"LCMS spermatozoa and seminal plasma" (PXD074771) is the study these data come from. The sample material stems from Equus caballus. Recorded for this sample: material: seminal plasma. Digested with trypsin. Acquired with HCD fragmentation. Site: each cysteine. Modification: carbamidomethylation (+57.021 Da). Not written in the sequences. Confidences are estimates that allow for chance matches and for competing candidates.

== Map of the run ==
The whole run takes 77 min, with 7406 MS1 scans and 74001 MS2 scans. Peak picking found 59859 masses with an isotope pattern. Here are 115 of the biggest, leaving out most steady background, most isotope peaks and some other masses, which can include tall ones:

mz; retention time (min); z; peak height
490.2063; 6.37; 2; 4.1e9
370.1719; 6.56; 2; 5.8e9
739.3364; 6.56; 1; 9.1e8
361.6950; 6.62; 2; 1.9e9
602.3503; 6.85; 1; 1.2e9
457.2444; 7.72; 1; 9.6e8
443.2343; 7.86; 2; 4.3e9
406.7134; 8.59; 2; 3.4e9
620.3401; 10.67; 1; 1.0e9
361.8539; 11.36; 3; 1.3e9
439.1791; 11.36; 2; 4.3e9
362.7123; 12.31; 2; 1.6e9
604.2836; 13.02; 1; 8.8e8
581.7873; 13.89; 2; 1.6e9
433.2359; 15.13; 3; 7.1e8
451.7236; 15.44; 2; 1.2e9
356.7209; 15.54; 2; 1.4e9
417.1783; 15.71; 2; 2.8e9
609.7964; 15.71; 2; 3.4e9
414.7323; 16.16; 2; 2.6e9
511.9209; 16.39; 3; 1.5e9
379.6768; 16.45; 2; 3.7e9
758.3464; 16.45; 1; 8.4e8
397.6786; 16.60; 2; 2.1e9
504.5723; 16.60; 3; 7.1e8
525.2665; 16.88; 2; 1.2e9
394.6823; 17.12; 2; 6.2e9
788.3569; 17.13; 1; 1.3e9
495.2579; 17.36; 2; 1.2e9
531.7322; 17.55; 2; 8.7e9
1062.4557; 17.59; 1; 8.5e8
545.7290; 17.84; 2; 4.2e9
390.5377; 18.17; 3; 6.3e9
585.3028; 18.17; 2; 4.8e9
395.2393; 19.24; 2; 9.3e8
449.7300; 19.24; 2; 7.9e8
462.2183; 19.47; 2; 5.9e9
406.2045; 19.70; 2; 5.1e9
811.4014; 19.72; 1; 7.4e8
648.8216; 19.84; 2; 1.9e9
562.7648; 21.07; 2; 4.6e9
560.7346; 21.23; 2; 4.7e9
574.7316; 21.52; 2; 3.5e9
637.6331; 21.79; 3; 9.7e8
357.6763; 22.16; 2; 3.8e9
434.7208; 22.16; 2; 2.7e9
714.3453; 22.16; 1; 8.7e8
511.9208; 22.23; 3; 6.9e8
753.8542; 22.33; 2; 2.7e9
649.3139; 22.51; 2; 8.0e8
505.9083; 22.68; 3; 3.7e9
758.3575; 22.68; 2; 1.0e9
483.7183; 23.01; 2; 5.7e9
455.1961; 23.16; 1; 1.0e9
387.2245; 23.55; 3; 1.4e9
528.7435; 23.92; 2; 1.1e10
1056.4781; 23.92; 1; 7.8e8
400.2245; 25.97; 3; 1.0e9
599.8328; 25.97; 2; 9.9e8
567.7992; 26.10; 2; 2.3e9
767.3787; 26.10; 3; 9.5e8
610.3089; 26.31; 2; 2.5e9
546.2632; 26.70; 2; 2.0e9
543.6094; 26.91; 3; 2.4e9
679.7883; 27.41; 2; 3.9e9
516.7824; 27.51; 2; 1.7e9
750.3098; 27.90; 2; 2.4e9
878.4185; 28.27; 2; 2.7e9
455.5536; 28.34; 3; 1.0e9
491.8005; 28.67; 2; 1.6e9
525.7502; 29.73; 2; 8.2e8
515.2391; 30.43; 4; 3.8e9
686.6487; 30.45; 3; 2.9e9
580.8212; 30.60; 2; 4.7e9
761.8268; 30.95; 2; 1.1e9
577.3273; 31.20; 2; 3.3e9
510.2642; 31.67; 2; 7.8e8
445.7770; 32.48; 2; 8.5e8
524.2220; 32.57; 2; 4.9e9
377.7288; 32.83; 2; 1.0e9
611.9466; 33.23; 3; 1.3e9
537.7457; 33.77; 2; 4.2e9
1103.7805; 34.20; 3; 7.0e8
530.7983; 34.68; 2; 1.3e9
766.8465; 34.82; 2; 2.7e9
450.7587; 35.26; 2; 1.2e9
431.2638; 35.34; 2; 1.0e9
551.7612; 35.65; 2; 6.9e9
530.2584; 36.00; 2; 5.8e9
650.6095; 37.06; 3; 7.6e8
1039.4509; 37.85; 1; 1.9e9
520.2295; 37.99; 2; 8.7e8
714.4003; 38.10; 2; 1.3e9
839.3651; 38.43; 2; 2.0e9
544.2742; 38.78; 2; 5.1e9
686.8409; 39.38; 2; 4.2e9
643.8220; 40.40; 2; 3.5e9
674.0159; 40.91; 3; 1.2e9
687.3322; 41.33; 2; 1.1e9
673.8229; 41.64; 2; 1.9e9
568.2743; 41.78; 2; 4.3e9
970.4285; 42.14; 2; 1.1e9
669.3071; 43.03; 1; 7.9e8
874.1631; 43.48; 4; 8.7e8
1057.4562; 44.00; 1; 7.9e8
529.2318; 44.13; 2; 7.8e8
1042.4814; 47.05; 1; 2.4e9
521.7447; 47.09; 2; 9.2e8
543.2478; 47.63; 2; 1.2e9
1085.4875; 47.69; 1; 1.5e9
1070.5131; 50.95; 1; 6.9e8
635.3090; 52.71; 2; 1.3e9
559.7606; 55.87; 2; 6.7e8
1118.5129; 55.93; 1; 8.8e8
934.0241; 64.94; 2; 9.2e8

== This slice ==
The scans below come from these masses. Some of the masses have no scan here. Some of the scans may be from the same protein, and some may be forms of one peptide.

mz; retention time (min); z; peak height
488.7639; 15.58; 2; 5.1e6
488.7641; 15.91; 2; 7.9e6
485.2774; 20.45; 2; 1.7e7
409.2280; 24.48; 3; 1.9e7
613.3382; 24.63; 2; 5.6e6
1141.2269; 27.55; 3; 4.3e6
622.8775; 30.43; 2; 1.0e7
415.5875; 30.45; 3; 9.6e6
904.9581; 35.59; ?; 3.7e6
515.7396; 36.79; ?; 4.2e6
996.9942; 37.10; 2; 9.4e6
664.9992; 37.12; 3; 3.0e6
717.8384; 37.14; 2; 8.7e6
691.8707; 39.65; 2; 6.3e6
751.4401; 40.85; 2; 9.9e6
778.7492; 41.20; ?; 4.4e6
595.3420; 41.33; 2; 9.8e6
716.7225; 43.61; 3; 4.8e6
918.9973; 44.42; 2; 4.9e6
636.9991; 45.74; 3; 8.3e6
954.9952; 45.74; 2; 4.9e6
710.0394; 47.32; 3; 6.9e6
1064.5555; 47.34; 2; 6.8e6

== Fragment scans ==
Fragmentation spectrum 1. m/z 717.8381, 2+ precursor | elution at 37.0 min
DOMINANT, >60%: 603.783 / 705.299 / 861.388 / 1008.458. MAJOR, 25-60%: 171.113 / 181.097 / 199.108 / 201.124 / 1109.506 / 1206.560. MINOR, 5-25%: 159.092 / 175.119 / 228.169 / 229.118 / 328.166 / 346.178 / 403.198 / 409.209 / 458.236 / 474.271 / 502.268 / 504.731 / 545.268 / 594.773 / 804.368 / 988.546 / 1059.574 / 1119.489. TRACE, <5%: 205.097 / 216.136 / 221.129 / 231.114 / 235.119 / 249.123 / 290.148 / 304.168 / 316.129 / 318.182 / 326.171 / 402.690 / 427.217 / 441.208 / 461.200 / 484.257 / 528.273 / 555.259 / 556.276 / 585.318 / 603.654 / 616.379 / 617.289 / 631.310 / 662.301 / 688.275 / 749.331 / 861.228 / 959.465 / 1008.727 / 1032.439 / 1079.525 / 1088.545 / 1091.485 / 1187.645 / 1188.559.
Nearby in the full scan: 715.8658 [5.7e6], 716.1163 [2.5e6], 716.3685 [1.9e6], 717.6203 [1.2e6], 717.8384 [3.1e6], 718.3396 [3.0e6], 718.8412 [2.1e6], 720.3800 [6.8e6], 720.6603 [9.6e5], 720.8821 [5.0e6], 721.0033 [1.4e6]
Ions assigned: 175.119 (y1 +R); 290.148 (y2 +D); 458.236 (y4 +PA); 545.268 (y5 +S); 705.299 (y6 +C); 804.368 (y7 +V); 402.690 (y7(2+)); 861.388 (y8 +G); 1008.458 (y9 +F); 504.731 (y9(2+)); 1109.506 (y10 +T); 555.259 (y10(2+)); 1206.560 (y11 +P); 603.783 (y11(2+)); 229.118 (b2 +DL); 326.171 (b3 +P); 427.217 (b4 +T); 631.310 (b6 +FG); 441.208 (y4-17); 688.275 (y6-17); 1091.485 (y10-18); 594.773 (y11-18(2+)); 409.209 (b4-18); 556.276 (b5-18); 201.124 (a2); 171.113 (int(PT-28)); 181.097 (int(PT-18)); 199.108 (int(PT)); 205.097 (int(FG)); 221.129 (int(TF-28)); 231.114 (int(TF-18)); 249.123 (int(TF)); 304.168 (int(FGV)); 328.166 (int(PTF-18)); 346.178 (int(PTF)); 403.198 (int(PTFG)); 502.268 (int(PTFGV)); 662.301 (int(PTFGVC))
Candidate sequences:
1. DLPTFGVCSPADR | 99%
Protein: Muellerian-inhibiting factor (F2YMM5)

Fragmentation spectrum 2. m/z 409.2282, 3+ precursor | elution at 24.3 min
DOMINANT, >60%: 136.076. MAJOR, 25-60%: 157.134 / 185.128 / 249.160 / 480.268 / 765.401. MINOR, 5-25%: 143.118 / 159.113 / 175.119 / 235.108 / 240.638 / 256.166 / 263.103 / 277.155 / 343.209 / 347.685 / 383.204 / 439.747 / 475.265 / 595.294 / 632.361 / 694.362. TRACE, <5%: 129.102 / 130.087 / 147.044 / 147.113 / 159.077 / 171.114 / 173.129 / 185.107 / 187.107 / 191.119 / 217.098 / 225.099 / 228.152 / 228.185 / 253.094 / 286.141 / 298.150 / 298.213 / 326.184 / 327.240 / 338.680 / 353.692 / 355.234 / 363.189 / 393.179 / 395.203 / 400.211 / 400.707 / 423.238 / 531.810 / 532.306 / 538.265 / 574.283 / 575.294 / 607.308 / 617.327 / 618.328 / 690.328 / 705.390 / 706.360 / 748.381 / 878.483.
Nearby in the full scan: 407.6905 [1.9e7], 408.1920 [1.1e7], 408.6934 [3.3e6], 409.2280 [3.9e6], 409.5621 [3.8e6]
Ions assigned: 175.119 (y1 +R); 343.209 (y3 +PA); 480.268 (y4 +H); 240.638 (y4(2+)); 595.294 (y5 +D); 298.150 (y5(2+)); 694.362 (y6 +V); 347.685 (y6(2+)); 765.401 (y7 +A); 383.204 (y7(2+)); 878.483 (y8 +L); 439.747 (y8(2+)); 475.265 (y9(2+) +A); 531.810 (y10(2+) +L); 277.155 (b2 +YL); 326.184 (y3-17); 338.680 (y6-18(2+)); 748.381 (y7-17); 249.160 (a2); 143.118 (int(AV-28)); 157.134 (int(LA-28)); 171.114 (int(AV)); 185.128 (int(LA)); 225.099 (int(DH-28)); 253.094 (int(DH)); 256.166 (int(ALA)); 286.141 (int(AVD)); 298.213 (int(LAL)); 355.234 (int(ALAV)); 136.076 (Imm-Y); 532.306 (y10(2+) isotope)
Candidate sequences:
1. YLALAVDHPAR | 99%
Protein: Muellerian-inhibiting factor (F2YMM5)

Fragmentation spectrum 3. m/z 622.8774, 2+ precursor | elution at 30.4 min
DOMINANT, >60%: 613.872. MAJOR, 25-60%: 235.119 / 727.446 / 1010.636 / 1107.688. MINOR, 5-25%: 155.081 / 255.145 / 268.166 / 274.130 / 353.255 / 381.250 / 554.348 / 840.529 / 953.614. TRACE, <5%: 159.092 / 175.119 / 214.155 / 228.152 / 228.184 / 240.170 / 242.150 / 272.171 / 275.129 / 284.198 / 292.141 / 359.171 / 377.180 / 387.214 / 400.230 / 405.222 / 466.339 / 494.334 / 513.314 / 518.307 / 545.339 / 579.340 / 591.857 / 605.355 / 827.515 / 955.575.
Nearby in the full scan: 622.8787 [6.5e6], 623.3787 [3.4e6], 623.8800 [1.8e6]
Ions assigned: 175.119 (y1 +R); 272.171 (y2 +P); 400.230 (y3 +Q); 513.314 (y4 +L); 727.446 (y6 +LT); 840.529 (y7 +I); 953.614 (y8 +L); 1010.636 (y9 +G); 1107.688 (y10 +P); 554.348 (y10(2+)); 235.119 (b2 +HP); 292.141 (b3 +G); 405.222 (b4 +L); 518.307 (b5 +I); 255.145 (y2-17); 545.339 (y10-18(2+)); 274.130 (b3-18); 387.214 (b4-18); 827.515 (b8-18); 955.575 (b9-18); 613.872 (prec-18(2+)); 155.081 (int(PG)); 214.155 (int(LQ-28)); 242.150 (int(LQ)); 268.166 (int(PGL)); 284.198 (int(GLI)); 381.250 (int(PGLI)); 494.334 (int(PGLIL))
Candidate sequences:
1. HPGLILTLQPR | 99%
Protein: Muellerian-inhibiting factor (F2YMM5)

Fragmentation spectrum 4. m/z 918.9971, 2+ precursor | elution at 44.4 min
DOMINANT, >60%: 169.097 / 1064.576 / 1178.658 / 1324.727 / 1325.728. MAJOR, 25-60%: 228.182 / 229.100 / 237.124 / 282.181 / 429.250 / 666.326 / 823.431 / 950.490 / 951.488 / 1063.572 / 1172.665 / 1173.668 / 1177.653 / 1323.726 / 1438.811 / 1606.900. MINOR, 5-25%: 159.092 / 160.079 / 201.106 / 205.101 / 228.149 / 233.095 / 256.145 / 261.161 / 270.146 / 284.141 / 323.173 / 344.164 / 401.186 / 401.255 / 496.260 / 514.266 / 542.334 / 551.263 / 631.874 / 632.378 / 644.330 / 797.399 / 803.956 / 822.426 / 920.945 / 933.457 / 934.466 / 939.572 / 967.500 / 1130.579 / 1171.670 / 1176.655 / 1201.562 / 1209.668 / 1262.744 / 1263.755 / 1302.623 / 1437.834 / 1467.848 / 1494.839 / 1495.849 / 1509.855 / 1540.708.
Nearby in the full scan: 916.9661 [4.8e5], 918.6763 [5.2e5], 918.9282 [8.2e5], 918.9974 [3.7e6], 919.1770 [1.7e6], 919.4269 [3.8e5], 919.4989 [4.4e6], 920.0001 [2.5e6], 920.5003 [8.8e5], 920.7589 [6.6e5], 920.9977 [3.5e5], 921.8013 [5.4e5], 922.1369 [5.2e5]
Ions assigned: 344.164 (y3 +PMP); 666.326 (y7); 822.426 (y8 +R); 950.490 (y9 +Q); 1063.572 (y10 +L); 1176.655 (y11 +L); 1323.726 (y12 +F); 233.095 (b2 +MT); 401.186 (b4 +PA); 514.266 (b5 +L); 1171.670 (b10); 1325.728 (b12 +PG); 229.100 (y2-18); 933.457 (y9-17); 496.260 (b5-18); 205.101 (a2); 270.146 (int(TPA)); 282.181 (int(PAL)); 323.173 (int(PGPA)); 429.250 (int(PALF)); 542.334 (int(PALFL)); 551.263 (int(PGPAPM)); 951.488 (y9 isotope)
Candidate sequences:
1. MTPALFLLQRPGPAPMP | 99%
Protein: Muellerian-inhibiting factor (F2YMM5)

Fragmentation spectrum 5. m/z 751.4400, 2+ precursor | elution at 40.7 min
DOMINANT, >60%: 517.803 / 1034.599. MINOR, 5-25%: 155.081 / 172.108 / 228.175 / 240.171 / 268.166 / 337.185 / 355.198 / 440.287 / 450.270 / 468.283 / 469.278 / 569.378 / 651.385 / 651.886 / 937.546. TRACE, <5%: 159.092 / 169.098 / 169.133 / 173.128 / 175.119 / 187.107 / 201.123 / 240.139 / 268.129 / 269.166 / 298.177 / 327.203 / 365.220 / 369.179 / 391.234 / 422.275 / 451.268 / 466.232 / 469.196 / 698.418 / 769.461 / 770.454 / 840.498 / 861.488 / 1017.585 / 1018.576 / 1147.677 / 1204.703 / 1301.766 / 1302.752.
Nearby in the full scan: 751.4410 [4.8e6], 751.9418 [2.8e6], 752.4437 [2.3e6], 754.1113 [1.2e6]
Ions assigned: 175.119 (y1 +R); 569.378 (y5); 698.418 (y6 +E); 769.461 (y7 +A); 840.498 (y8 +A); 937.546 (y9 +P); 469.278 (y9(2+)); 1034.599 (y10 +P); 517.803 (y10(2+)); 1147.677 (y11 +L); 1204.703 (y12 +G); 1301.766 (y13 +P); 651.385 (y13(2+)); 201.123 (b2 +SL); 298.177 (b3 +P); 355.198 (b4 +G); 468.283 (b5 +L); 1017.585 (y10-17); 337.185 (b4-18); 450.270 (b5-18); 173.128 (a2); 327.203 (a4); 440.287 (a5); 155.081 (int(PG)); 169.098 (int(PA)); 268.166 (int(LPG)); 365.220 (int(PGLP)); 369.179 (int(PAAE)); 466.232 (int(PPAAE)); 651.886 (y13(2+) isotope)
Candidate sequences:
1. SLPGLPPAAEPLLAR | 99%
Protein: Muellerian-inhibiting factor (F2YMM5)

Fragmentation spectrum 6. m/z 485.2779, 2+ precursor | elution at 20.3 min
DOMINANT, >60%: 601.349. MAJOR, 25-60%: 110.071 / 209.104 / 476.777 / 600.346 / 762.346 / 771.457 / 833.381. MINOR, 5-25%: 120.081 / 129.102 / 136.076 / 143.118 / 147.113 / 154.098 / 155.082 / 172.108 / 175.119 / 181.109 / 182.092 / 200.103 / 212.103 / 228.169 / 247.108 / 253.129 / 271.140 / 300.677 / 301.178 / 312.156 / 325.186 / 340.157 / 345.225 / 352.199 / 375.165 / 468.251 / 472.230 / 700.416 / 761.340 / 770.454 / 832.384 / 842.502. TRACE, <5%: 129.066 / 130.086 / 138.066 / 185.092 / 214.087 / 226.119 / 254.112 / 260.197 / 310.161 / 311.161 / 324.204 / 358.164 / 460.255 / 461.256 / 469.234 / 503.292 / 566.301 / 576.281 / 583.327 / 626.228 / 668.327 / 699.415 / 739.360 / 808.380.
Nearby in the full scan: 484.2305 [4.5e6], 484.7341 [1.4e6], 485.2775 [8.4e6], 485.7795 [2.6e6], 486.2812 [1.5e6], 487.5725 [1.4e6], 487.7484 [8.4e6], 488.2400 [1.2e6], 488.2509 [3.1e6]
Ions assigned: 175.119 (y1 +R); 503.292 (y4 +SLQ); 600.346 (y5 +P); 300.677 (y5(2+)); 699.415 (y6 +V); 770.454 (y7 +A); 200.103 (b2 +QA); 271.140 (b3 +A); 182.092 (b2-18); 253.129 (b3-18); 254.112 (b3-17); 352.199 (b4-18); 172.108 (a2)
Candidate sequences:
1. QAAVPSLQR | 99%
Protein: Muellerian-inhibiting factor (F2YMM5)

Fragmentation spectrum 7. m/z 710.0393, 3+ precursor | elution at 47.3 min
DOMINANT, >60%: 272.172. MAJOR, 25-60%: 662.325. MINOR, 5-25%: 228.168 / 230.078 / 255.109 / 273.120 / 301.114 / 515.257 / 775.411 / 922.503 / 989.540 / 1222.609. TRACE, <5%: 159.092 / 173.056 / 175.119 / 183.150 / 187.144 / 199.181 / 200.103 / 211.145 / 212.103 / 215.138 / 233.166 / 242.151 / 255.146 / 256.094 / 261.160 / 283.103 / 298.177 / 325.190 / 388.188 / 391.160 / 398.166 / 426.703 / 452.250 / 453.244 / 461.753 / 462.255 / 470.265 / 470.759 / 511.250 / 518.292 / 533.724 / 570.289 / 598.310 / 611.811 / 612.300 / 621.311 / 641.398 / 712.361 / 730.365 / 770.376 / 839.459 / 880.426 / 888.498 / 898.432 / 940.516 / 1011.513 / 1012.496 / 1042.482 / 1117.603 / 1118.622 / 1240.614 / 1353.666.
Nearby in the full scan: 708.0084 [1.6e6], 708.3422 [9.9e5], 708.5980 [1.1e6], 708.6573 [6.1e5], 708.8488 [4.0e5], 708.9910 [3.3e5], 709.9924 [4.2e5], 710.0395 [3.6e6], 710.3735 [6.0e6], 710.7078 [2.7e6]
Ions assigned: 175.119 (y1 +R); 272.172 (y2 +P); 515.257 (y5 +GAD); 662.325 (y6 +F); 775.411 (y7 +L); 888.498 (y8 +L); 989.540 (y9 +T); 1117.603 (y10 +Q); 173.056 (b2 +GD); 230.078 (b3 +G); 301.114 (b4 +A); 398.166 (b5 +P); 511.250 (b6 +L); 770.376 (b9 +STA); 898.432 (b10 +Q); 1011.513 (b11 +L); 1240.614 (b13 +QT); 255.146 (y2-17); 283.103 (b4-18); 880.426 (b10-18); 1222.609 (b13-18); 273.120 (a4); 183.150 (int(PL-28)); 187.144 (int(TL-28)); 200.103 (int(AQ)); 211.145 (int(PL)); 215.138 (int(TL)); 233.166 (int(LF-28)); 242.151 (int(QL)); 261.160 (int(LF)); 298.177 (int(PLS)); 391.160 (int(FGAD)); 470.265 (int(PLSTA))
Candidate sequences:
1. GDGAPLSTAQLQTLLFGADPR | 99%
Protein: Muellerian-inhibiting factor (F2YMM5)

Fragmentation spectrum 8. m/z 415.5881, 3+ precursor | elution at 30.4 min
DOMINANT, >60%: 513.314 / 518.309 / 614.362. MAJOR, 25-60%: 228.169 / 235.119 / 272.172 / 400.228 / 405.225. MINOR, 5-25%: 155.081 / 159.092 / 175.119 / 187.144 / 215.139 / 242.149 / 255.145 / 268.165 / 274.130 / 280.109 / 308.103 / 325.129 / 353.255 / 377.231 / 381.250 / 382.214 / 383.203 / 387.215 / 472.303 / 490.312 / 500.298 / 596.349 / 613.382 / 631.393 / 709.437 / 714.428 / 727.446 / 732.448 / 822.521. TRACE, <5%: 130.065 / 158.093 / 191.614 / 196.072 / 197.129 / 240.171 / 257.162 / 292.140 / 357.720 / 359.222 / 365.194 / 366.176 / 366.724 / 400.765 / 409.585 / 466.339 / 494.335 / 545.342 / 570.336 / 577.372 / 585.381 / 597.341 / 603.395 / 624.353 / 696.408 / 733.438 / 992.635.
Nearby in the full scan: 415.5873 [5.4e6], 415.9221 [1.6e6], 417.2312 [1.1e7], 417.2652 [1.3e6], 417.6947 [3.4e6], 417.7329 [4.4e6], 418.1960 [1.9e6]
Same neutral mass as scan 3, in a different charge state and at about the same time. The peaks in common include that scan's b3, b4, b5, y1, y2, y3, y4 and y6.
Ions assigned: 175.119 (y1 +R); 272.172 (y2 +P); 400.228 (y3 +Q); 513.314 (y4 +L); 257.162 (y4(2+)); 614.362 (y5 +T); 727.446 (y6 +L); 235.119 (b2 +HP); 292.140 (b3 +G); 405.225 (b4 +L); 518.309 (b5 +I); 631.393 (b6 +L); 366.724 (b7(2+) +T); 158.093 (y1-17); 255.145 (y2-17); 383.203 (y3-17); 596.349 (y5-18); 597.341 (y5-17); 709.437 (y6-18); 822.521 (y7-18); 992.635 (y9-18); 545.342 (y10-18(2+)); 274.130 (b3-18); 387.215 (b4-18); 500.298 (b5-18); 613.382 (b6-18); 714.428 (b7-18); 357.720 (b7-18(2+)); 377.231 (a4); 490.312 (a5); 603.395 (a6); 409.585 (prec-18(3+)); 155.081 (int(PG)); 187.144 (int(LT-28)); 197.129 (int(LT-18)); 215.139 (int(LT)); 242.149 (int(LQ)); 268.165 (int(PGL)); 381.250 (int(PGLI)); 494.335 (int(PGLIL))
Candidate sequences:
1. HPGLILTLQPR | 99%
Protein: Muellerian-inhibiting factor (F2YMM5)

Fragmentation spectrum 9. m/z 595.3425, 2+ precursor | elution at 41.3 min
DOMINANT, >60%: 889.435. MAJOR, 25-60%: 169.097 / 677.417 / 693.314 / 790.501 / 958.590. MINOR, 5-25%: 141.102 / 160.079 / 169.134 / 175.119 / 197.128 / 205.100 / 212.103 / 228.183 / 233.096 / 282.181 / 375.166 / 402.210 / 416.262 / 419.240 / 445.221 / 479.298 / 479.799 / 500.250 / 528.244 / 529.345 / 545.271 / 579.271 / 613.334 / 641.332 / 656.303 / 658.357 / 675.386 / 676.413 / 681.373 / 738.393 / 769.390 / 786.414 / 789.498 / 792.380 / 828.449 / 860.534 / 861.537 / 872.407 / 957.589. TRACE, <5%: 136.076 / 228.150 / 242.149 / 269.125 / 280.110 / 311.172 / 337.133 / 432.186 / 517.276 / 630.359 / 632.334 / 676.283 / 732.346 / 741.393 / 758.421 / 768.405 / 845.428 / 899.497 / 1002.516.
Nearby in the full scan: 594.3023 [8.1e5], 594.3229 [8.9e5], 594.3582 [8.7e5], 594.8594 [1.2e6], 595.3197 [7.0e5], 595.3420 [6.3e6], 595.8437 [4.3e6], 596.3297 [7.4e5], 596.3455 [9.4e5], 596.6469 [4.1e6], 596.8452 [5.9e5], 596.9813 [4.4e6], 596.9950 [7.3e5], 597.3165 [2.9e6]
Compared with scan 4, this peptide measures about 647.31 Da lighter. Shared peaks include that scan's b2. Shifted by that mass: that scan's y8 to 175.119 (y1 here), y10 to 416.262 (y3 here), y11 to 529.345 (y4 here), y12 to 676.413 (y5 here).
Ions assigned: 175.119 (y1 +R); 416.262 (y3 +LQ); 529.345 (y4 +L); 676.413 (y5 +F); 789.498 (y6 +L); 860.534 (y7 +A); 957.589 (y8 +P); 479.298 (y8(2+)); 233.096 (b2 +MT); 205.100 (a2)
Candidate sequences:
1. MTPALFLLQR | 90%
Protein: Muellerian-inhibiting factor (F2YMM5)

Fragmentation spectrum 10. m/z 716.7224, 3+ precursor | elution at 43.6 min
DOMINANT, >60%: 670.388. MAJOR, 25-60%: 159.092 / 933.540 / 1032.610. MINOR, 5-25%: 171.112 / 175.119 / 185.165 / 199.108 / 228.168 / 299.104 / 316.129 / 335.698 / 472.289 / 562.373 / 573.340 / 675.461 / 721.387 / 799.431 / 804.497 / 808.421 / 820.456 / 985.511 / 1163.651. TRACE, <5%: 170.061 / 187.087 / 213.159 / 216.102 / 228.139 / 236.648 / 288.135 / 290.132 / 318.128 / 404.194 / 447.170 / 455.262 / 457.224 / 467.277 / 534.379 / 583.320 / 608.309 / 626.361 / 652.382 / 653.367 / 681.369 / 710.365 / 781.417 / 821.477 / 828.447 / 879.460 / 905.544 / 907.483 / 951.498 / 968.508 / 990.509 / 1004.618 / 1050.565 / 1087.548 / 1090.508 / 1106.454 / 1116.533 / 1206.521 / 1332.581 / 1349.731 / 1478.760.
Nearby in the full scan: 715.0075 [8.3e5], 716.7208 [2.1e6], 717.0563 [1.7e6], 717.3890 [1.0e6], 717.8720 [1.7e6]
Ions assigned: 175.119 (y1 +R); 472.289 (y4 +PSL); 236.648 (y4(2+)); 573.340 (y5 +T); 670.388 (y6 +P); 335.698 (y6(2+)); 799.431 (y7 +E); 985.511 (y8 +W); 608.309 (y10(2+) +VM); 968.508 (y16(2+)); 213.159 (b2 +LV); 562.373 (b5 +VLH); 675.461 (b6 +L); 804.497 (b7 +E); 933.540 (b8 +E); 467.277 (b8(2+)); 1032.610 (b9 +V); 1163.651 (b10 +M); 1349.731 (b11 +W); 1478.760 (b12 +E); 455.262 (y4-17); 652.382 (y6-18); 653.367 (y6-17); 781.417 (y7-18); 185.165 (a2); 534.379 (a5); 905.544 (a8); 1004.618 (a9); 171.112 (int(PT-28)); 199.108 (int(PT)); 288.135 (int(WE-28)); 290.132 (int(MW-28)); 316.129 (int(WE)); 318.128 (int(MW)); 447.170 (int(MWE)); 159.092 (Imm-W)
Candidate sequences:
1. LVVLHLEEVMWEPTPSLR | 99%
Protein: Muellerian-inhibiting factor (F2YMM5)

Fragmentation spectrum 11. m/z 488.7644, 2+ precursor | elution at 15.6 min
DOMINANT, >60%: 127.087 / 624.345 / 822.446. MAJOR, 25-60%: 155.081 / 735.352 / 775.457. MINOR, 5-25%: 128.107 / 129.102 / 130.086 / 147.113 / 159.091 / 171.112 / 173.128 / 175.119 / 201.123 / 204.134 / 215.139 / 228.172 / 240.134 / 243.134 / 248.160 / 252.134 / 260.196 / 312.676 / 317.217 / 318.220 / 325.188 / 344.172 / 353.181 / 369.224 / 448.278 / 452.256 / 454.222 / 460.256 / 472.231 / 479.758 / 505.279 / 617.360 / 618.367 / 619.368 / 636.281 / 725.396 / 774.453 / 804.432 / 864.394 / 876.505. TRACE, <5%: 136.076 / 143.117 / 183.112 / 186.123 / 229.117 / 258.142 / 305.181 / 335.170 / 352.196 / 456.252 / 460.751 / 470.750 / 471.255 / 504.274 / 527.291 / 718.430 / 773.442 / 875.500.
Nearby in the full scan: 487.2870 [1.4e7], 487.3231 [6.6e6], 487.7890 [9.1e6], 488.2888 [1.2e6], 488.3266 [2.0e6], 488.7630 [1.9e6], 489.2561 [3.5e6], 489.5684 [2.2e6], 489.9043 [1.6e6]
Ions assigned: 175.119 (y1 +R); 369.224 (y3 +PP); 456.252 (y4 +S); 527.291 (y5 +A); 624.345 (y6 +P); 312.676 (y6(2+)); 725.396 (y7 +T); 822.446 (y8 +P); 460.256 (y9(2+) +P); 155.081 (b2 +GP); 252.134 (b3 +P); 353.181 (b4 +T); 352.196 (y3-17); 804.432 (y8-18); 335.170 (b4-18); 127.087 (a2); 325.188 (a4); 479.758 (prec-18(2+))
Candidate sequences:
1. GPPTPASPPR | 99%
Protein: Muellerian-inhibiting factor (F2YMM5)
Probable co-eluting peptide: IEVSEDGTK (2+, m/z 489.24): 147.113 (y1); 243.134 (b2); 248.160 (y2); 305.181 (y3); 636.281 (y6); 735.352 (y7); 864.394 (y8)

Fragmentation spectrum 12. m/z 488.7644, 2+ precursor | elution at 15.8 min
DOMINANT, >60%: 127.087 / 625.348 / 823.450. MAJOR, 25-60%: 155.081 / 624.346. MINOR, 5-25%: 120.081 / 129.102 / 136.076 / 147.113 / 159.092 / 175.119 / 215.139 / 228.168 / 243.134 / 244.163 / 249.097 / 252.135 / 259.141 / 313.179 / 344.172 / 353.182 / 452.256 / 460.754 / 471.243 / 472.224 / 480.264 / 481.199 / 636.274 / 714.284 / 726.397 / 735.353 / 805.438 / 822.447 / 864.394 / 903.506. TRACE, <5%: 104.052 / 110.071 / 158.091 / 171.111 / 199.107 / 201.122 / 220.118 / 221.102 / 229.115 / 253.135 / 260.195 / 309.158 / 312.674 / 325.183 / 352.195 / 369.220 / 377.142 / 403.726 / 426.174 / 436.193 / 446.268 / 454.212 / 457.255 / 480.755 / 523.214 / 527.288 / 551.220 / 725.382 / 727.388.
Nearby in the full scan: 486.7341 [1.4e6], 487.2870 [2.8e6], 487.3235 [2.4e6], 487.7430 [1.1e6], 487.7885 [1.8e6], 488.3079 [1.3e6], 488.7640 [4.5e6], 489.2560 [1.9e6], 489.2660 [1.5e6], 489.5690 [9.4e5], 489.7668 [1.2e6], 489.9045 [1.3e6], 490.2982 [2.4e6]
The same precursor as scan 11 and at about the same time. The peaks in common include that scan's b3, b4, y1, y3, y5, y6, y6(2+) and y8.
Ions assigned: 175.119 (y1 +R); 369.220 (y3 +PP); 527.288 (y5 +AS); 624.346 (y6 +P); 312.674 (y6(2+)); 822.447 (y8 +PT); 155.081 (b2 +GP); 252.135 (b3 +P); 353.182 (b4 +T); 158.091 (y1-17); 352.195 (y3-17); 127.087 (a2)
Candidate sequences:
1. GPPTPASPPR | 99%
Protein: Muellerian-inhibiting factor (F2YMM5)

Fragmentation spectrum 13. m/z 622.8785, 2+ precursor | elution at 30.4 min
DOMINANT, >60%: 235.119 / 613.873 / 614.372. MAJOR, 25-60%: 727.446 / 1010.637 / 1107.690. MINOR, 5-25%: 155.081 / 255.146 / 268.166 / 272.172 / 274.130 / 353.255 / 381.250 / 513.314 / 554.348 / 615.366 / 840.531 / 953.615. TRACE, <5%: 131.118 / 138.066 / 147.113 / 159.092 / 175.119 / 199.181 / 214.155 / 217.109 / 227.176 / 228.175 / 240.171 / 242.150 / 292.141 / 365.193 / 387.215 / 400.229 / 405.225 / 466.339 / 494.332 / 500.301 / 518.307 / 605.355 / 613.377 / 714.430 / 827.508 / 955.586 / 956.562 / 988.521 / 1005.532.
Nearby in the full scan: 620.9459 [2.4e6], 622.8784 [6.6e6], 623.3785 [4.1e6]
The same neutral mass as scan 8, in a different charge state and at about the same time. Recurring here: scan 8's b3, b4, b5, y1, y2, y3, y4 and y6.
Ions assigned: 175.119 (y1 +R); 272.172 (y2 +P); 400.229 (y3 +Q); 513.314 (y4 +L); 727.446 (y6 +LT); 840.531 (y7 +I); 953.615 (y8 +L); 1010.637 (y9 +G); 1107.690 (y10 +P); 554.348 (y10(2+)); 235.119 (b2 +HP); 292.141 (b3 +G); 405.225 (b4 +L); 518.307 (b5 +I); 255.146 (y2-17); 217.109 (b2-18); 274.130 (b3-18); 387.215 (b4-18); 500.301 (b5-18); 613.377 (b6-18); 714.430 (b7-18); 827.508 (b8-18); 956.562 (b9-17); 613.873 (prec-18(2+)); 155.081 (int(PG)); 199.181 (int(LI-28)); 214.155 (int(LQ-28)); 227.176 (int(LI)); 242.150 (int(LQ)); 268.166 (int(PGL)); 381.250 (int(PGLI)); 494.332 (int(PGLIL)); 614.372 (prec-18(2+) isotope)
Candidate sequences:
1. HPGLILTLQPR | 99%
Protein: Muellerian-inhibiting factor (F2YMM5)

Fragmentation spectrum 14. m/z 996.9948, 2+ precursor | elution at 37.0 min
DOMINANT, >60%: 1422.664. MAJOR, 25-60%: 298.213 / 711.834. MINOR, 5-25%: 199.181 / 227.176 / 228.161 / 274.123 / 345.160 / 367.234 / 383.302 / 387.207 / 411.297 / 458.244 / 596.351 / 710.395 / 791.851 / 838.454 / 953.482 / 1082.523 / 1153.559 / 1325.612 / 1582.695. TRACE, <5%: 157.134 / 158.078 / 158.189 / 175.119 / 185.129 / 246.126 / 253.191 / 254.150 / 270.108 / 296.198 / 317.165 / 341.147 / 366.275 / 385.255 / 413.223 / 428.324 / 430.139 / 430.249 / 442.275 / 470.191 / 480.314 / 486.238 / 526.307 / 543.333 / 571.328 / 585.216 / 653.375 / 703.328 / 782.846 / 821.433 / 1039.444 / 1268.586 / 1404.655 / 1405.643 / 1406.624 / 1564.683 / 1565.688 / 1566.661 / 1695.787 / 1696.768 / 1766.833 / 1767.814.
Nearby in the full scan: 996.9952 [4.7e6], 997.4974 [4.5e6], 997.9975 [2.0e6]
Ions assigned: 175.119 (y1 +R); 385.255 (y3 +PL); 442.275 (y4 +G); 596.351 (y6 +PG); 653.375 (y7 +G); 710.395 (y8 +G); 838.454 (y9 +Q); 953.482 (y10 +D); 1082.523 (y11 +E); 1153.559 (y12 +A); 1268.586 (y13 +D); 1325.612 (y14 +G); 1422.664 (y15 +P); 711.834 (y15(2+)); 1582.695 (y16 +C); 791.851 (y16(2+)); 1695.787 (y17 +L); 227.176 (b2 +LL); 298.213 (b3 +A); 411.297 (b4 +L); 571.328 (b5 +C); 821.433 (y9-17); 1404.655 (y15-18); 1405.643 (y15-17); 703.328 (y15-17(2+)); 1564.683 (y16-18); 782.846 (y16-18(2+)); 199.181 (a2); 383.302 (a4); 543.333 (a5); 157.134 (int(LA-28)); 185.129 (int(LA)); 246.126 (int(LC-28)); 270.108 (int(PGD)); 274.123 (int(LC)); 341.147 (int(PGDA)); 345.160 (int(ALC)); 430.139 (int(CPGD)); 458.244 (int(LALC)); 470.191 (int(PGDAE)); 585.216 (int(PGDAED))
Candidate sequences:
1. LLALCPGDAEDQGGPGGPLR | 99%
Protein: Muellerian-inhibiting factor (F2YMM5)

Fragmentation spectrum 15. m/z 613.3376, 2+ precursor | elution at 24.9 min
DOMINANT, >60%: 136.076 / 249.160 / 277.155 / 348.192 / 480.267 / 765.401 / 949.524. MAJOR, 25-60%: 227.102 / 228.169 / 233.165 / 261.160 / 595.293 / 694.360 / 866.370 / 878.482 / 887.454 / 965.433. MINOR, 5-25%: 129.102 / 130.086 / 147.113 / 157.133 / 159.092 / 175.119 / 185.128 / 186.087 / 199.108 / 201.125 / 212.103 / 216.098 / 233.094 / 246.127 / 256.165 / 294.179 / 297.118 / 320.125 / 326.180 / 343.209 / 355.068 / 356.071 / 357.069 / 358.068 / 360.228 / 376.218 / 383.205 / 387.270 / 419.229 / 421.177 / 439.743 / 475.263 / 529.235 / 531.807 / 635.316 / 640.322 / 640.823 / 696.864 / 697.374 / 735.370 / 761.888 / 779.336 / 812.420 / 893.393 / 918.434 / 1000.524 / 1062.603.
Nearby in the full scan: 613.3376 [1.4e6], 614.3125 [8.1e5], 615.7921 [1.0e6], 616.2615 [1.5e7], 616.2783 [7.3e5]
The same neutral mass as scan 2, in a different charge state. The peaks in common include that scan's y5, y6, y7, y7(2+), y8, y8(2+), y9(2+) and y10(2+).
Ions assigned: 175.119 (y1 +R); 343.209 (y3 +PA); 480.267 (y4 +H); 595.293 (y5 +D); 694.360 (y6 +V); 765.401 (y7 +A); 383.205 (y7(2+)); 878.482 (y8 +L); 439.743 (y8(2+)); 949.524 (y9 +A); 475.263 (y9(2+)); 1062.603 (y10 +L); 531.807 (y10(2+)); 277.155 (b2 +YL); 348.192 (b3 +A); 326.180 (y3-17); 249.160 (a2); 157.133 (int(LA-28)); 185.128 (int(LA)); 256.165 (int(ALA)); 136.076 (Imm-Y)
Candidate sequences:
1. YLALAVDHPAR | 99%
Protein: Muellerian-inhibiting factor (F2YMM5)

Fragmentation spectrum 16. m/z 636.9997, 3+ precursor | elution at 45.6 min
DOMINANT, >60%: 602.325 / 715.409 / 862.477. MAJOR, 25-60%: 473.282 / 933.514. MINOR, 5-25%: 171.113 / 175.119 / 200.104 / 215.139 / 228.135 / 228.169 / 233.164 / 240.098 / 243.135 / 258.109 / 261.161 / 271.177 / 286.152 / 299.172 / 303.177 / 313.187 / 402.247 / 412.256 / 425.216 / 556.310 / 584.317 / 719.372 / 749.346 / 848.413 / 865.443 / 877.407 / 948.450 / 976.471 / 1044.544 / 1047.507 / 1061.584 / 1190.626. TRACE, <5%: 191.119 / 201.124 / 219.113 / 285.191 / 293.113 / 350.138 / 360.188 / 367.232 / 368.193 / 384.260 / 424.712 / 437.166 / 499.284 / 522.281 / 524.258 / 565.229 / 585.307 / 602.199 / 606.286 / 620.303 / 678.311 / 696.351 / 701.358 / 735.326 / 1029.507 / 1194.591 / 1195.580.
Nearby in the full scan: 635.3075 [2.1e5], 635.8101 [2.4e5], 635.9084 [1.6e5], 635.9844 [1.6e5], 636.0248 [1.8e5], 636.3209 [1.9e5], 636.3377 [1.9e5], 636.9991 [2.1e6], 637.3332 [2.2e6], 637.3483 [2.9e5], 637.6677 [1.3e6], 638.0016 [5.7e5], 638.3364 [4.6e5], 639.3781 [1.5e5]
Ions assigned: 175.119 (y1 +R); 303.177 (y2 +Q); 402.247 (y3 +V); 473.282 (y4 +A); 602.325 (y5 +E); 715.409 (y6 +L); 862.477 (y7 +F); 933.514 (y8 +A); 1061.584 (y9 +Q); 1190.626 (y10 +E); 171.113 (b2 +VA); 228.135 (b3 +G); 299.172 (b4 +A); 412.256 (b5 +L); 499.284 (b6 +S); 556.310 (b7 +G); 719.372 (b8 +Y); 848.413 (b9 +E); 976.471 (b10 +Q); 1047.507 (b11 +A); 286.152 (y2-17); 584.317 (y5-18); 1044.544 (y9-17); 522.281 (y9-18(2+)); 701.358 (b8-18); 1029.507 (b11-18); 271.177 (a4); 384.260 (a5); 191.119 (int(AF-28)); 200.104 (int(QA)); 201.124 (int(LS)); 215.139 (int(LE-28)); 219.113 (int(AF)); 233.164 (int(FL-28)); 240.098 (int(EQ-18)); 243.135 (int(LE)); 258.109 (int(EQ)); 261.161 (int(FL)); 293.113 (int(YE)); 313.187 (int(AGAL)); 437.166 (int(SGYE))
Candidate sequences:
1. VAGALSGYEQAFLEAVQR | 99%
Protein: Muellerian-inhibiting factor (F2YMM5)

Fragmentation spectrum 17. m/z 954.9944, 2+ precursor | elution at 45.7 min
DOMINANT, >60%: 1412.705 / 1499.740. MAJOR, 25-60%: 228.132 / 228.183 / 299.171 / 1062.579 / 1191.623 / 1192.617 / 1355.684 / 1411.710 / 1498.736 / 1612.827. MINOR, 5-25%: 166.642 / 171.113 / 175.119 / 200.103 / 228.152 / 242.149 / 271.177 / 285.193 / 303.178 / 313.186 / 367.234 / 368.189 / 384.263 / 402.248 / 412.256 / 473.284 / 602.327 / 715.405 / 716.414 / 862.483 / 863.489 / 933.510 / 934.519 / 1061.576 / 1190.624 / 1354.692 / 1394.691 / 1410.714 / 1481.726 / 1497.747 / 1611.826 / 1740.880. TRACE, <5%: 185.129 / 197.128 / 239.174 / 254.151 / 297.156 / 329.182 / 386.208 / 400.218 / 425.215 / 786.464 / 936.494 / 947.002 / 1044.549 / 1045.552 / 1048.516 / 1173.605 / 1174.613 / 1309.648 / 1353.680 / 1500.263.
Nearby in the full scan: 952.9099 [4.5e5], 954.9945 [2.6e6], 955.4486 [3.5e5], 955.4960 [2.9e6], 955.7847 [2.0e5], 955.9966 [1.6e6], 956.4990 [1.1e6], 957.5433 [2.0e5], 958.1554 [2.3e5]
The same neutral mass as scan 16, in a different charge state and at about the same time. Recurring here: scan 16's y3, y4, y5, y6, y7, y8, y9 and y10.
Ions assigned: 175.119 (y1 +R); 303.178 (y2 +Q); 402.248 (y3 +V); 473.284 (y4 +A); 602.327 (y5 +E); 715.405 (y6 +L); 862.483 (y7 +F); 933.510 (y8 +A); 1061.576 (y9 +Q); 1190.624 (y10 +E); 1353.680 (y11 +Y); 1410.714 (y12 +G); 1497.747 (y13 +S); 171.113 (b2 +VA); 228.132 (b3 +G); 299.171 (b4 +A); 412.256 (b5 +L); 1044.549 (y9-17); 1173.605 (y10-17); 271.177 (a4); 384.263 (a5); 200.103 (int(AGA)); 242.149 (int(GAL)); 313.186 (int(AGAL)); 329.182 (int(GALS)); 1045.552 (y9-17 isotope); 1174.613 (y10-17 isotope)
Candidate sequences:
1. VAGALSGYEQAFLEAVQR | 99%
Protein: Muellerian-inhibiting factor (F2YMM5)

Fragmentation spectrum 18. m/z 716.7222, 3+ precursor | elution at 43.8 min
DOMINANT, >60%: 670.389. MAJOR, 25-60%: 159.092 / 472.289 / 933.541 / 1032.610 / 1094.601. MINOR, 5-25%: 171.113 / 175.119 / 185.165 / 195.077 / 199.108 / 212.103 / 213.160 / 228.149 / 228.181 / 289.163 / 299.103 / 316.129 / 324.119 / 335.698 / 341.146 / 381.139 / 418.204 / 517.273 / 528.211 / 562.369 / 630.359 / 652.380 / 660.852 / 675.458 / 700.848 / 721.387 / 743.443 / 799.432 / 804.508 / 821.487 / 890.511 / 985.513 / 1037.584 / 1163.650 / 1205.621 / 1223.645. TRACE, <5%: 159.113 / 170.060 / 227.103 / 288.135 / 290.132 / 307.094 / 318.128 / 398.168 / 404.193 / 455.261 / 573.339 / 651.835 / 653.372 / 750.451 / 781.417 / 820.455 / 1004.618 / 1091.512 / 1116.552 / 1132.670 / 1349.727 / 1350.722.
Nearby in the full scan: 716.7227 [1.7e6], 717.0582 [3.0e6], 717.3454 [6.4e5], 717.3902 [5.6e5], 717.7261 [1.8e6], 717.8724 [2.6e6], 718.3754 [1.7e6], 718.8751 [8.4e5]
Same precursor as scan 10 and at about the same time. Recurring here: that scan's b11, y1, y4, y5, y6, y6(2+), y7 and y8.
Ions assigned: 175.119 (y1 +R); 472.289 (y4 +PSL); 573.339 (y5 +T); 670.389 (y6 +P); 335.698 (y6(2+)); 799.432 (y7 +E); 985.513 (y8 +W); 1116.552 (y9 +M); 213.160 (b2 +LV); 562.369 (b5 +VLH); 675.458 (b6 +L); 933.541 (b8 +EE); 1032.610 (b9 +V); 1163.650 (b10 +M); 1349.727 (b11 +W); 455.261 (y4-17); 652.380 (y6-18); 781.417 (y7-18); 185.165 (a2); 1004.618 (a9); 171.113 (int(PT-28)); 199.108 (int(PT)); 227.103 (int(EP)); 288.135 (int(WE-28)); 290.132 (int(MW-28)); 316.129 (int(WE)); 318.128 (int(MW)); 159.092 (Imm-W); 1350.722 (b11 isotope)
Candidate sequences:
1. LVVLHLEEVMWEPTPSLR | 99%
Protein: Muellerian-inhibiting factor (F2YMM5)

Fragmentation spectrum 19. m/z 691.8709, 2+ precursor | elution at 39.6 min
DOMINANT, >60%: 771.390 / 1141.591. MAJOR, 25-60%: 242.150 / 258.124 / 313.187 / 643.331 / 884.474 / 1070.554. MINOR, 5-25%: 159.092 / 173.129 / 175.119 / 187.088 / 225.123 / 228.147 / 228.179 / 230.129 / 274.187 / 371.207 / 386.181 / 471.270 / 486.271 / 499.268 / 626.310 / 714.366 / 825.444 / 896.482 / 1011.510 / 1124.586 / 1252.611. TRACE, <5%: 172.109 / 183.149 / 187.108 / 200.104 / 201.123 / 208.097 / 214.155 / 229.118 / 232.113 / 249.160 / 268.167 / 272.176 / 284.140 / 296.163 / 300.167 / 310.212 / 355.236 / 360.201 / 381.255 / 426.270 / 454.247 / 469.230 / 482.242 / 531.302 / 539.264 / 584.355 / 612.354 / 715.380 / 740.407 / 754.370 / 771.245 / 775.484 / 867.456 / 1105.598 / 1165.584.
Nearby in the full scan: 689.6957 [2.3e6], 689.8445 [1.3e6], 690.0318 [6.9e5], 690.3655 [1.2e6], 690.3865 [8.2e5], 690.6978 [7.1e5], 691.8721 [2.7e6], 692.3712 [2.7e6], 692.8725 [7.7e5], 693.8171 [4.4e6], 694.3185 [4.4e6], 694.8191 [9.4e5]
Ions assigned: 175.119 (y1 +R); 360.201 (y3 +GQ); 643.331 (y5 +PW); 714.366 (y6 +A); 771.390 (y7 +G); 884.474 (y8 +L); 1070.554 (y9 +W); 1141.591 (y10 +A); 242.150 (b2 +LQ); 313.187 (b3 +A); 499.268 (b4 +W); 612.354 (b5 +L); 740.407 (b7 +GA); 626.310 (y5-17); 754.370 (y7-17); 867.456 (y8-17); 225.123 (b2-17); 296.163 (b3-17); 482.242 (b4-17); 214.155 (a2); 471.270 (a4); 584.355 (a5); 172.109 (int(QA-28)); 200.104 (int(QA)); 230.129 (int(AW-28)); 258.124 (int(AW)); 284.140 (int(PW)); 371.207 (int(AWL)); 386.181 (int(QAW)); 159.092 (Imm-W)
Candidate sequences:
1. LQAWLGAPWGQR | 99%
Protein: Muellerian-inhibiting factor (F2YMM5)

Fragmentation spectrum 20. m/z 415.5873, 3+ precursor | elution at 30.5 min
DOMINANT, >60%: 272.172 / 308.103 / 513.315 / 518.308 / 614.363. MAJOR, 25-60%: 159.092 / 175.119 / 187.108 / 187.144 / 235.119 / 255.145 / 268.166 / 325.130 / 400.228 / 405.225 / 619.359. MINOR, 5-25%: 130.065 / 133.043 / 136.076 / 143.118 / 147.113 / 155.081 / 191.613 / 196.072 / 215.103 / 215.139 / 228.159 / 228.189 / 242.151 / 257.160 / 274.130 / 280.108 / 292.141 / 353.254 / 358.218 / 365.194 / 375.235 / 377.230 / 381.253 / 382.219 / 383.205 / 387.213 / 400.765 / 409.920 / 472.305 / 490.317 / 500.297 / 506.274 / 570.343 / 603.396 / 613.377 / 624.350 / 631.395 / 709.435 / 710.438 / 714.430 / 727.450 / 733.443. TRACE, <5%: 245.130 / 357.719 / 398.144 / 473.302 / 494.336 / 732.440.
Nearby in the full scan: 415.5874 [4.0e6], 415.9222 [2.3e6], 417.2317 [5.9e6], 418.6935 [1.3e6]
The same neutral mass as scan 3, in a different charge state and at about the same time. Recurring here: that scan's b3, b4, b5, y1, y2, y3, y4 and y6.
Ions assigned: 175.119 (y1 +R); 272.172 (y2 +P); 400.228 (y3 +Q); 513.315 (y4 +L); 257.160 (y4(2+)); 614.363 (y5 +T); 727.450 (y6 +L); 235.119 (b2 +HP); 292.141 (b3 +G); 405.225 (b4 +L); 518.308 (b5 +I); 631.395 (b6 +L); 732.440 (b7 +T); 255.145 (y2-17); 382.219 (y3-18); 383.205 (y3-17); 709.435 (y6-18); 274.130 (b3-18); 387.213 (b4-18); 500.297 (b5-18); 613.377 (b6-18); 714.430 (b7-18); 357.719 (b7-18(2+)); 377.230 (a4); 490.317 (a5); 603.396 (a6); 155.081 (int(PG)); 187.144 (int(LT-28)); 215.139 (int(LT)); 242.151 (int(LQ)); 268.166 (int(PGL)); 381.253 (int(PGLI)); 494.336 (int(PGLIL))
Candidate sequences:
1. HPGLILTLQPR | 99%
Protein: Muellerian-inhibiting factor (F2YMM5)

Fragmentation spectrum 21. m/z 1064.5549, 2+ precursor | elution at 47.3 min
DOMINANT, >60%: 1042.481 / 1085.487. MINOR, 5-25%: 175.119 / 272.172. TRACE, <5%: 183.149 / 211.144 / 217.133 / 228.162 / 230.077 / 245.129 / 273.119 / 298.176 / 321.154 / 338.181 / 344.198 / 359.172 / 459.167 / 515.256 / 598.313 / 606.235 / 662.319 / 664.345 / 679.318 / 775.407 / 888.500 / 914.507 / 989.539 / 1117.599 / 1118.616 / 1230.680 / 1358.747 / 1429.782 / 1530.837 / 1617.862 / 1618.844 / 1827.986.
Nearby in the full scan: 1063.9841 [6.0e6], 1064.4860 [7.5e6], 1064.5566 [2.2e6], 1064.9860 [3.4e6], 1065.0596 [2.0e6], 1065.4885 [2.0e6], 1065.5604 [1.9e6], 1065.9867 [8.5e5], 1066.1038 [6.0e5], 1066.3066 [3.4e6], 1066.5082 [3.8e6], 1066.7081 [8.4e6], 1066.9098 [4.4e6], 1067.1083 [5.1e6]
Same neutral mass as scan 7, at another charge and at about the same time. The peaks in common include scan 7's y1, y2, y5, y6, y7, y8, y9 and y10.
Ions assigned: 175.119 (y1 +R); 272.172 (y2 +P); 515.256 (y5 +GAD); 662.319 (y6 +F); 775.407 (y7 +L); 888.500 (y8 +L); 989.539 (y9 +T); 1117.599 (y10 +Q); 1230.680 (y11 +L); 1358.747 (y12 +Q); 1429.782 (y13 +A); 1530.837 (y14 +T); 1617.862 (y15 +S); 1827.986 (y17 +PL); 914.507 (y17(2+)); 230.077 (b3 +GDG); 298.176 (int(PLS))
Candidate sequences:
1. GDGAPLSTAQLQTLLFGADPR | 99%
Protein: Muellerian-inhibiting factor (F2YMM5)

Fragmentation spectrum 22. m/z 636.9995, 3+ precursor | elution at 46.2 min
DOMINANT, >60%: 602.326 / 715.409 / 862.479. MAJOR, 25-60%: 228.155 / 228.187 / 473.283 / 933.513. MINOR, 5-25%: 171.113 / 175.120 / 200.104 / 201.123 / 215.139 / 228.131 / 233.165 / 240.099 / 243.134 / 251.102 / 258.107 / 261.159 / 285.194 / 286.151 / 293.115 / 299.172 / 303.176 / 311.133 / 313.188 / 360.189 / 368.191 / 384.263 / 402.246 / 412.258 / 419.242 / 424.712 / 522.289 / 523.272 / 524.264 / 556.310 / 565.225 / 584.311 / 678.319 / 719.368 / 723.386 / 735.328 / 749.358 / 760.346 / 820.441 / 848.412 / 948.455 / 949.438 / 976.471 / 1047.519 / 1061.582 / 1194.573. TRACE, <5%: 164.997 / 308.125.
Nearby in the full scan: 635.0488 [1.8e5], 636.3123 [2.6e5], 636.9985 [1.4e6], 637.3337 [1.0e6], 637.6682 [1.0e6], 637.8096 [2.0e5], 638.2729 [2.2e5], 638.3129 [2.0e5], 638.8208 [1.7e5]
Same precursor as scan 16. Recurring here: scan 16's y2, y3, y4, y5, y6, y7, y8 and y9.
Ions assigned: 175.120 (y1 +R); 303.176 (y2 +Q); 402.246 (y3 +V); 473.283 (y4 +A); 602.326 (y5 +E); 715.409 (y6 +L); 862.479 (y7 +F); 933.513 (y8 +A); 1061.582 (y9 +Q); 749.358 (y13(2+)); 171.113 (b2 +VA); 228.131 (b3 +G); 299.172 (b4 +A); 412.258 (b5 +L); 556.310 (b7 +SG); 719.368 (b8 +Y); 848.412 (b9 +E); 976.471 (b10 +Q); 1047.519 (b11 +A); 1194.573 (b12 +F); 286.151 (y2-17); 584.311 (y5-18); 522.289 (y9-18(2+)); 384.263 (a5); 200.104 (int(QA)); 201.123 (int(LS)); 215.139 (int(LE-28)); 233.165 (int(FL-28)); 240.099 (int(EQ-18)); 243.134 (int(LE)); 258.107 (int(EQ)); 261.159 (int(FL)); 293.115 (int(YE)); 308.125 (int(SGY)); 313.188 (int(AGAL))
Candidate sequences:
1. VAGALSGYEQAFLEAVQR | 99%
Protein: Muellerian-inhibiting factor (F2YMM5)

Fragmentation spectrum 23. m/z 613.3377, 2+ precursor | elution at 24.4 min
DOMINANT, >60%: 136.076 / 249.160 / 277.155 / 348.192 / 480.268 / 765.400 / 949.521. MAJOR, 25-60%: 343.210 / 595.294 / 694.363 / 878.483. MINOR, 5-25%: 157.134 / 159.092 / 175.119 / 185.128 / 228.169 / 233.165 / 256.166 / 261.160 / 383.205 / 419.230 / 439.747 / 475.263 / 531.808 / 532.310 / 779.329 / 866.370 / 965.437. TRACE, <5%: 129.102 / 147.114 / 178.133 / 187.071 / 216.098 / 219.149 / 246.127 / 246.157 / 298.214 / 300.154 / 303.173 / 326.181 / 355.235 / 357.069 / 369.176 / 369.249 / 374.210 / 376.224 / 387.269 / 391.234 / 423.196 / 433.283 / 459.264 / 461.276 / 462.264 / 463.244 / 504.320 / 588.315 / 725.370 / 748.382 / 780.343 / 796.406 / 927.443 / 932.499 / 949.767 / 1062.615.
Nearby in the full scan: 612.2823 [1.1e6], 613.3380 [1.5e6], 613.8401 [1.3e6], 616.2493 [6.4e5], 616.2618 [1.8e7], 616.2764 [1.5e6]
The same precursor as scan 15. Shared peaks include that scan's y7, y7(2+), y8, y8(2+), y9, y9(2+), y10 and y10(2+).
Ions assigned: 175.119 (y1 +R); 246.157 (y2 +A); 343.210 (y3 +P); 480.268 (y4 +H); 595.294 (y5 +D); 694.363 (y6 +V); 765.400 (y7 +A); 383.205 (y7(2+)); 878.483 (y8 +L); 439.747 (y8(2+)); 949.521 (y9 +A); 475.263 (y9(2+)); 1062.615 (y10 +L); 531.808 (y10(2+)); 277.155 (b2 +YL); 348.192 (b3 +A); 461.276 (b4 +L); 532.310 (b5 +A); 326.181 (y3-17); 463.244 (y4-17); 932.499 (y9-17); 249.160 (a2); 433.283 (a4); 504.320 (a5); 157.134 (int(LA-28)); 185.128 (int(LA)); 256.166 (int(ALA)); 298.214 (int(LAL)); 355.235 (int(ALAV)); 369.249 (int(LALA)); 423.196 (int(AVDH)); 136.076 (Imm-Y)
Candidate sequences:
1. YLALAVDHPAR | 99%
Protein: Muellerian-inhibiting factor (F2YMM5)

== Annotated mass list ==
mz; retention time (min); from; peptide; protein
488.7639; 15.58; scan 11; GPPTPASPPR; Muellerian-inhibiting factor (F2YMM5)
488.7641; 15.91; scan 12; GPPTPASPPR; Muellerian-inhibiting factor (F2YMM5)
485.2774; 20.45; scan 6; QAAVPSLQR; Muellerian-inhibiting factor (F2YMM5)
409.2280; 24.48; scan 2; YLALAVDHPAR; Muellerian-inhibiting factor (F2YMM5)
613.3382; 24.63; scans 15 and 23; YLALAVDHPAR; Muellerian-inhibiting factor (F2YMM5)
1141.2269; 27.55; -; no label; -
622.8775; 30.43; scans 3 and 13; HPGLILTLQPR; Muellerian-inhibiting factor (F2YMM5)
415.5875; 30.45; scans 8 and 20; HPGLILTLQPR; Muellerian-inhibiting factor (F2YMM5)
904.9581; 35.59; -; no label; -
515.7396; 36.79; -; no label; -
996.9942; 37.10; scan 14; LLALCPGDAEDQGGPGGPLR; Muellerian-inhibiting factor (F2YMM5)
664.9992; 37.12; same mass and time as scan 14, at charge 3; LLALCPGDAEDQGGPGGPLR; Muellerian-inhibiting factor (F2YMM5)
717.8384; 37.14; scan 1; DLPTFGVCSPADR; Muellerian-inhibiting factor (F2YMM5)
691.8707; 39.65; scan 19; LQAWLGAPWGQR; Muellerian-inhibiting factor (F2YMM5)
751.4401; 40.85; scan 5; SLPGLPPAAEPLLAR; Muellerian-inhibiting factor (F2YMM5)
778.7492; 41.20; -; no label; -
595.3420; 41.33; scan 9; MTPALFLLQR; Muellerian-inhibiting factor (F2YMM5)
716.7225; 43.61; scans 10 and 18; LVVLHLEEVMWEPTPSLR; Muellerian-inhibiting factor (F2YMM5)
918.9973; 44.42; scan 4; MTPALFLLQRPGPAPMP; Muellerian-inhibiting factor (F2YMM5)
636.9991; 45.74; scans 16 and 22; VAGALSGYEQAFLEAVQR; Muellerian-inhibiting factor (F2YMM5)
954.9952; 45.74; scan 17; VAGALSGYEQAFLEAVQR; Muellerian-inhibiting factor (F2YMM5)
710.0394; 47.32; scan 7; GDGAPLSTAQLQTLLFGADPR; Muellerian-inhibiting factor (F2YMM5)
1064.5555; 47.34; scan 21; GDGAPLSTAQLQTLLFGADPR; Muellerian-inhibiting factor (F2YMM5)

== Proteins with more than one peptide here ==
- Scans 1, 2, 3, 4, 5, 6, 7, 8, 9, 10, 11, 12, 13, 14, 15, 16, 17, 18, 19, 20, 21, 22 and 23: 13 peptides of Muellerian-inhibiting factor (F2YMM5). These scans cover residues 82-99, 106-157, 205-215, 219-250, 255-271, 313-322 and 402-436 of its 573 residues.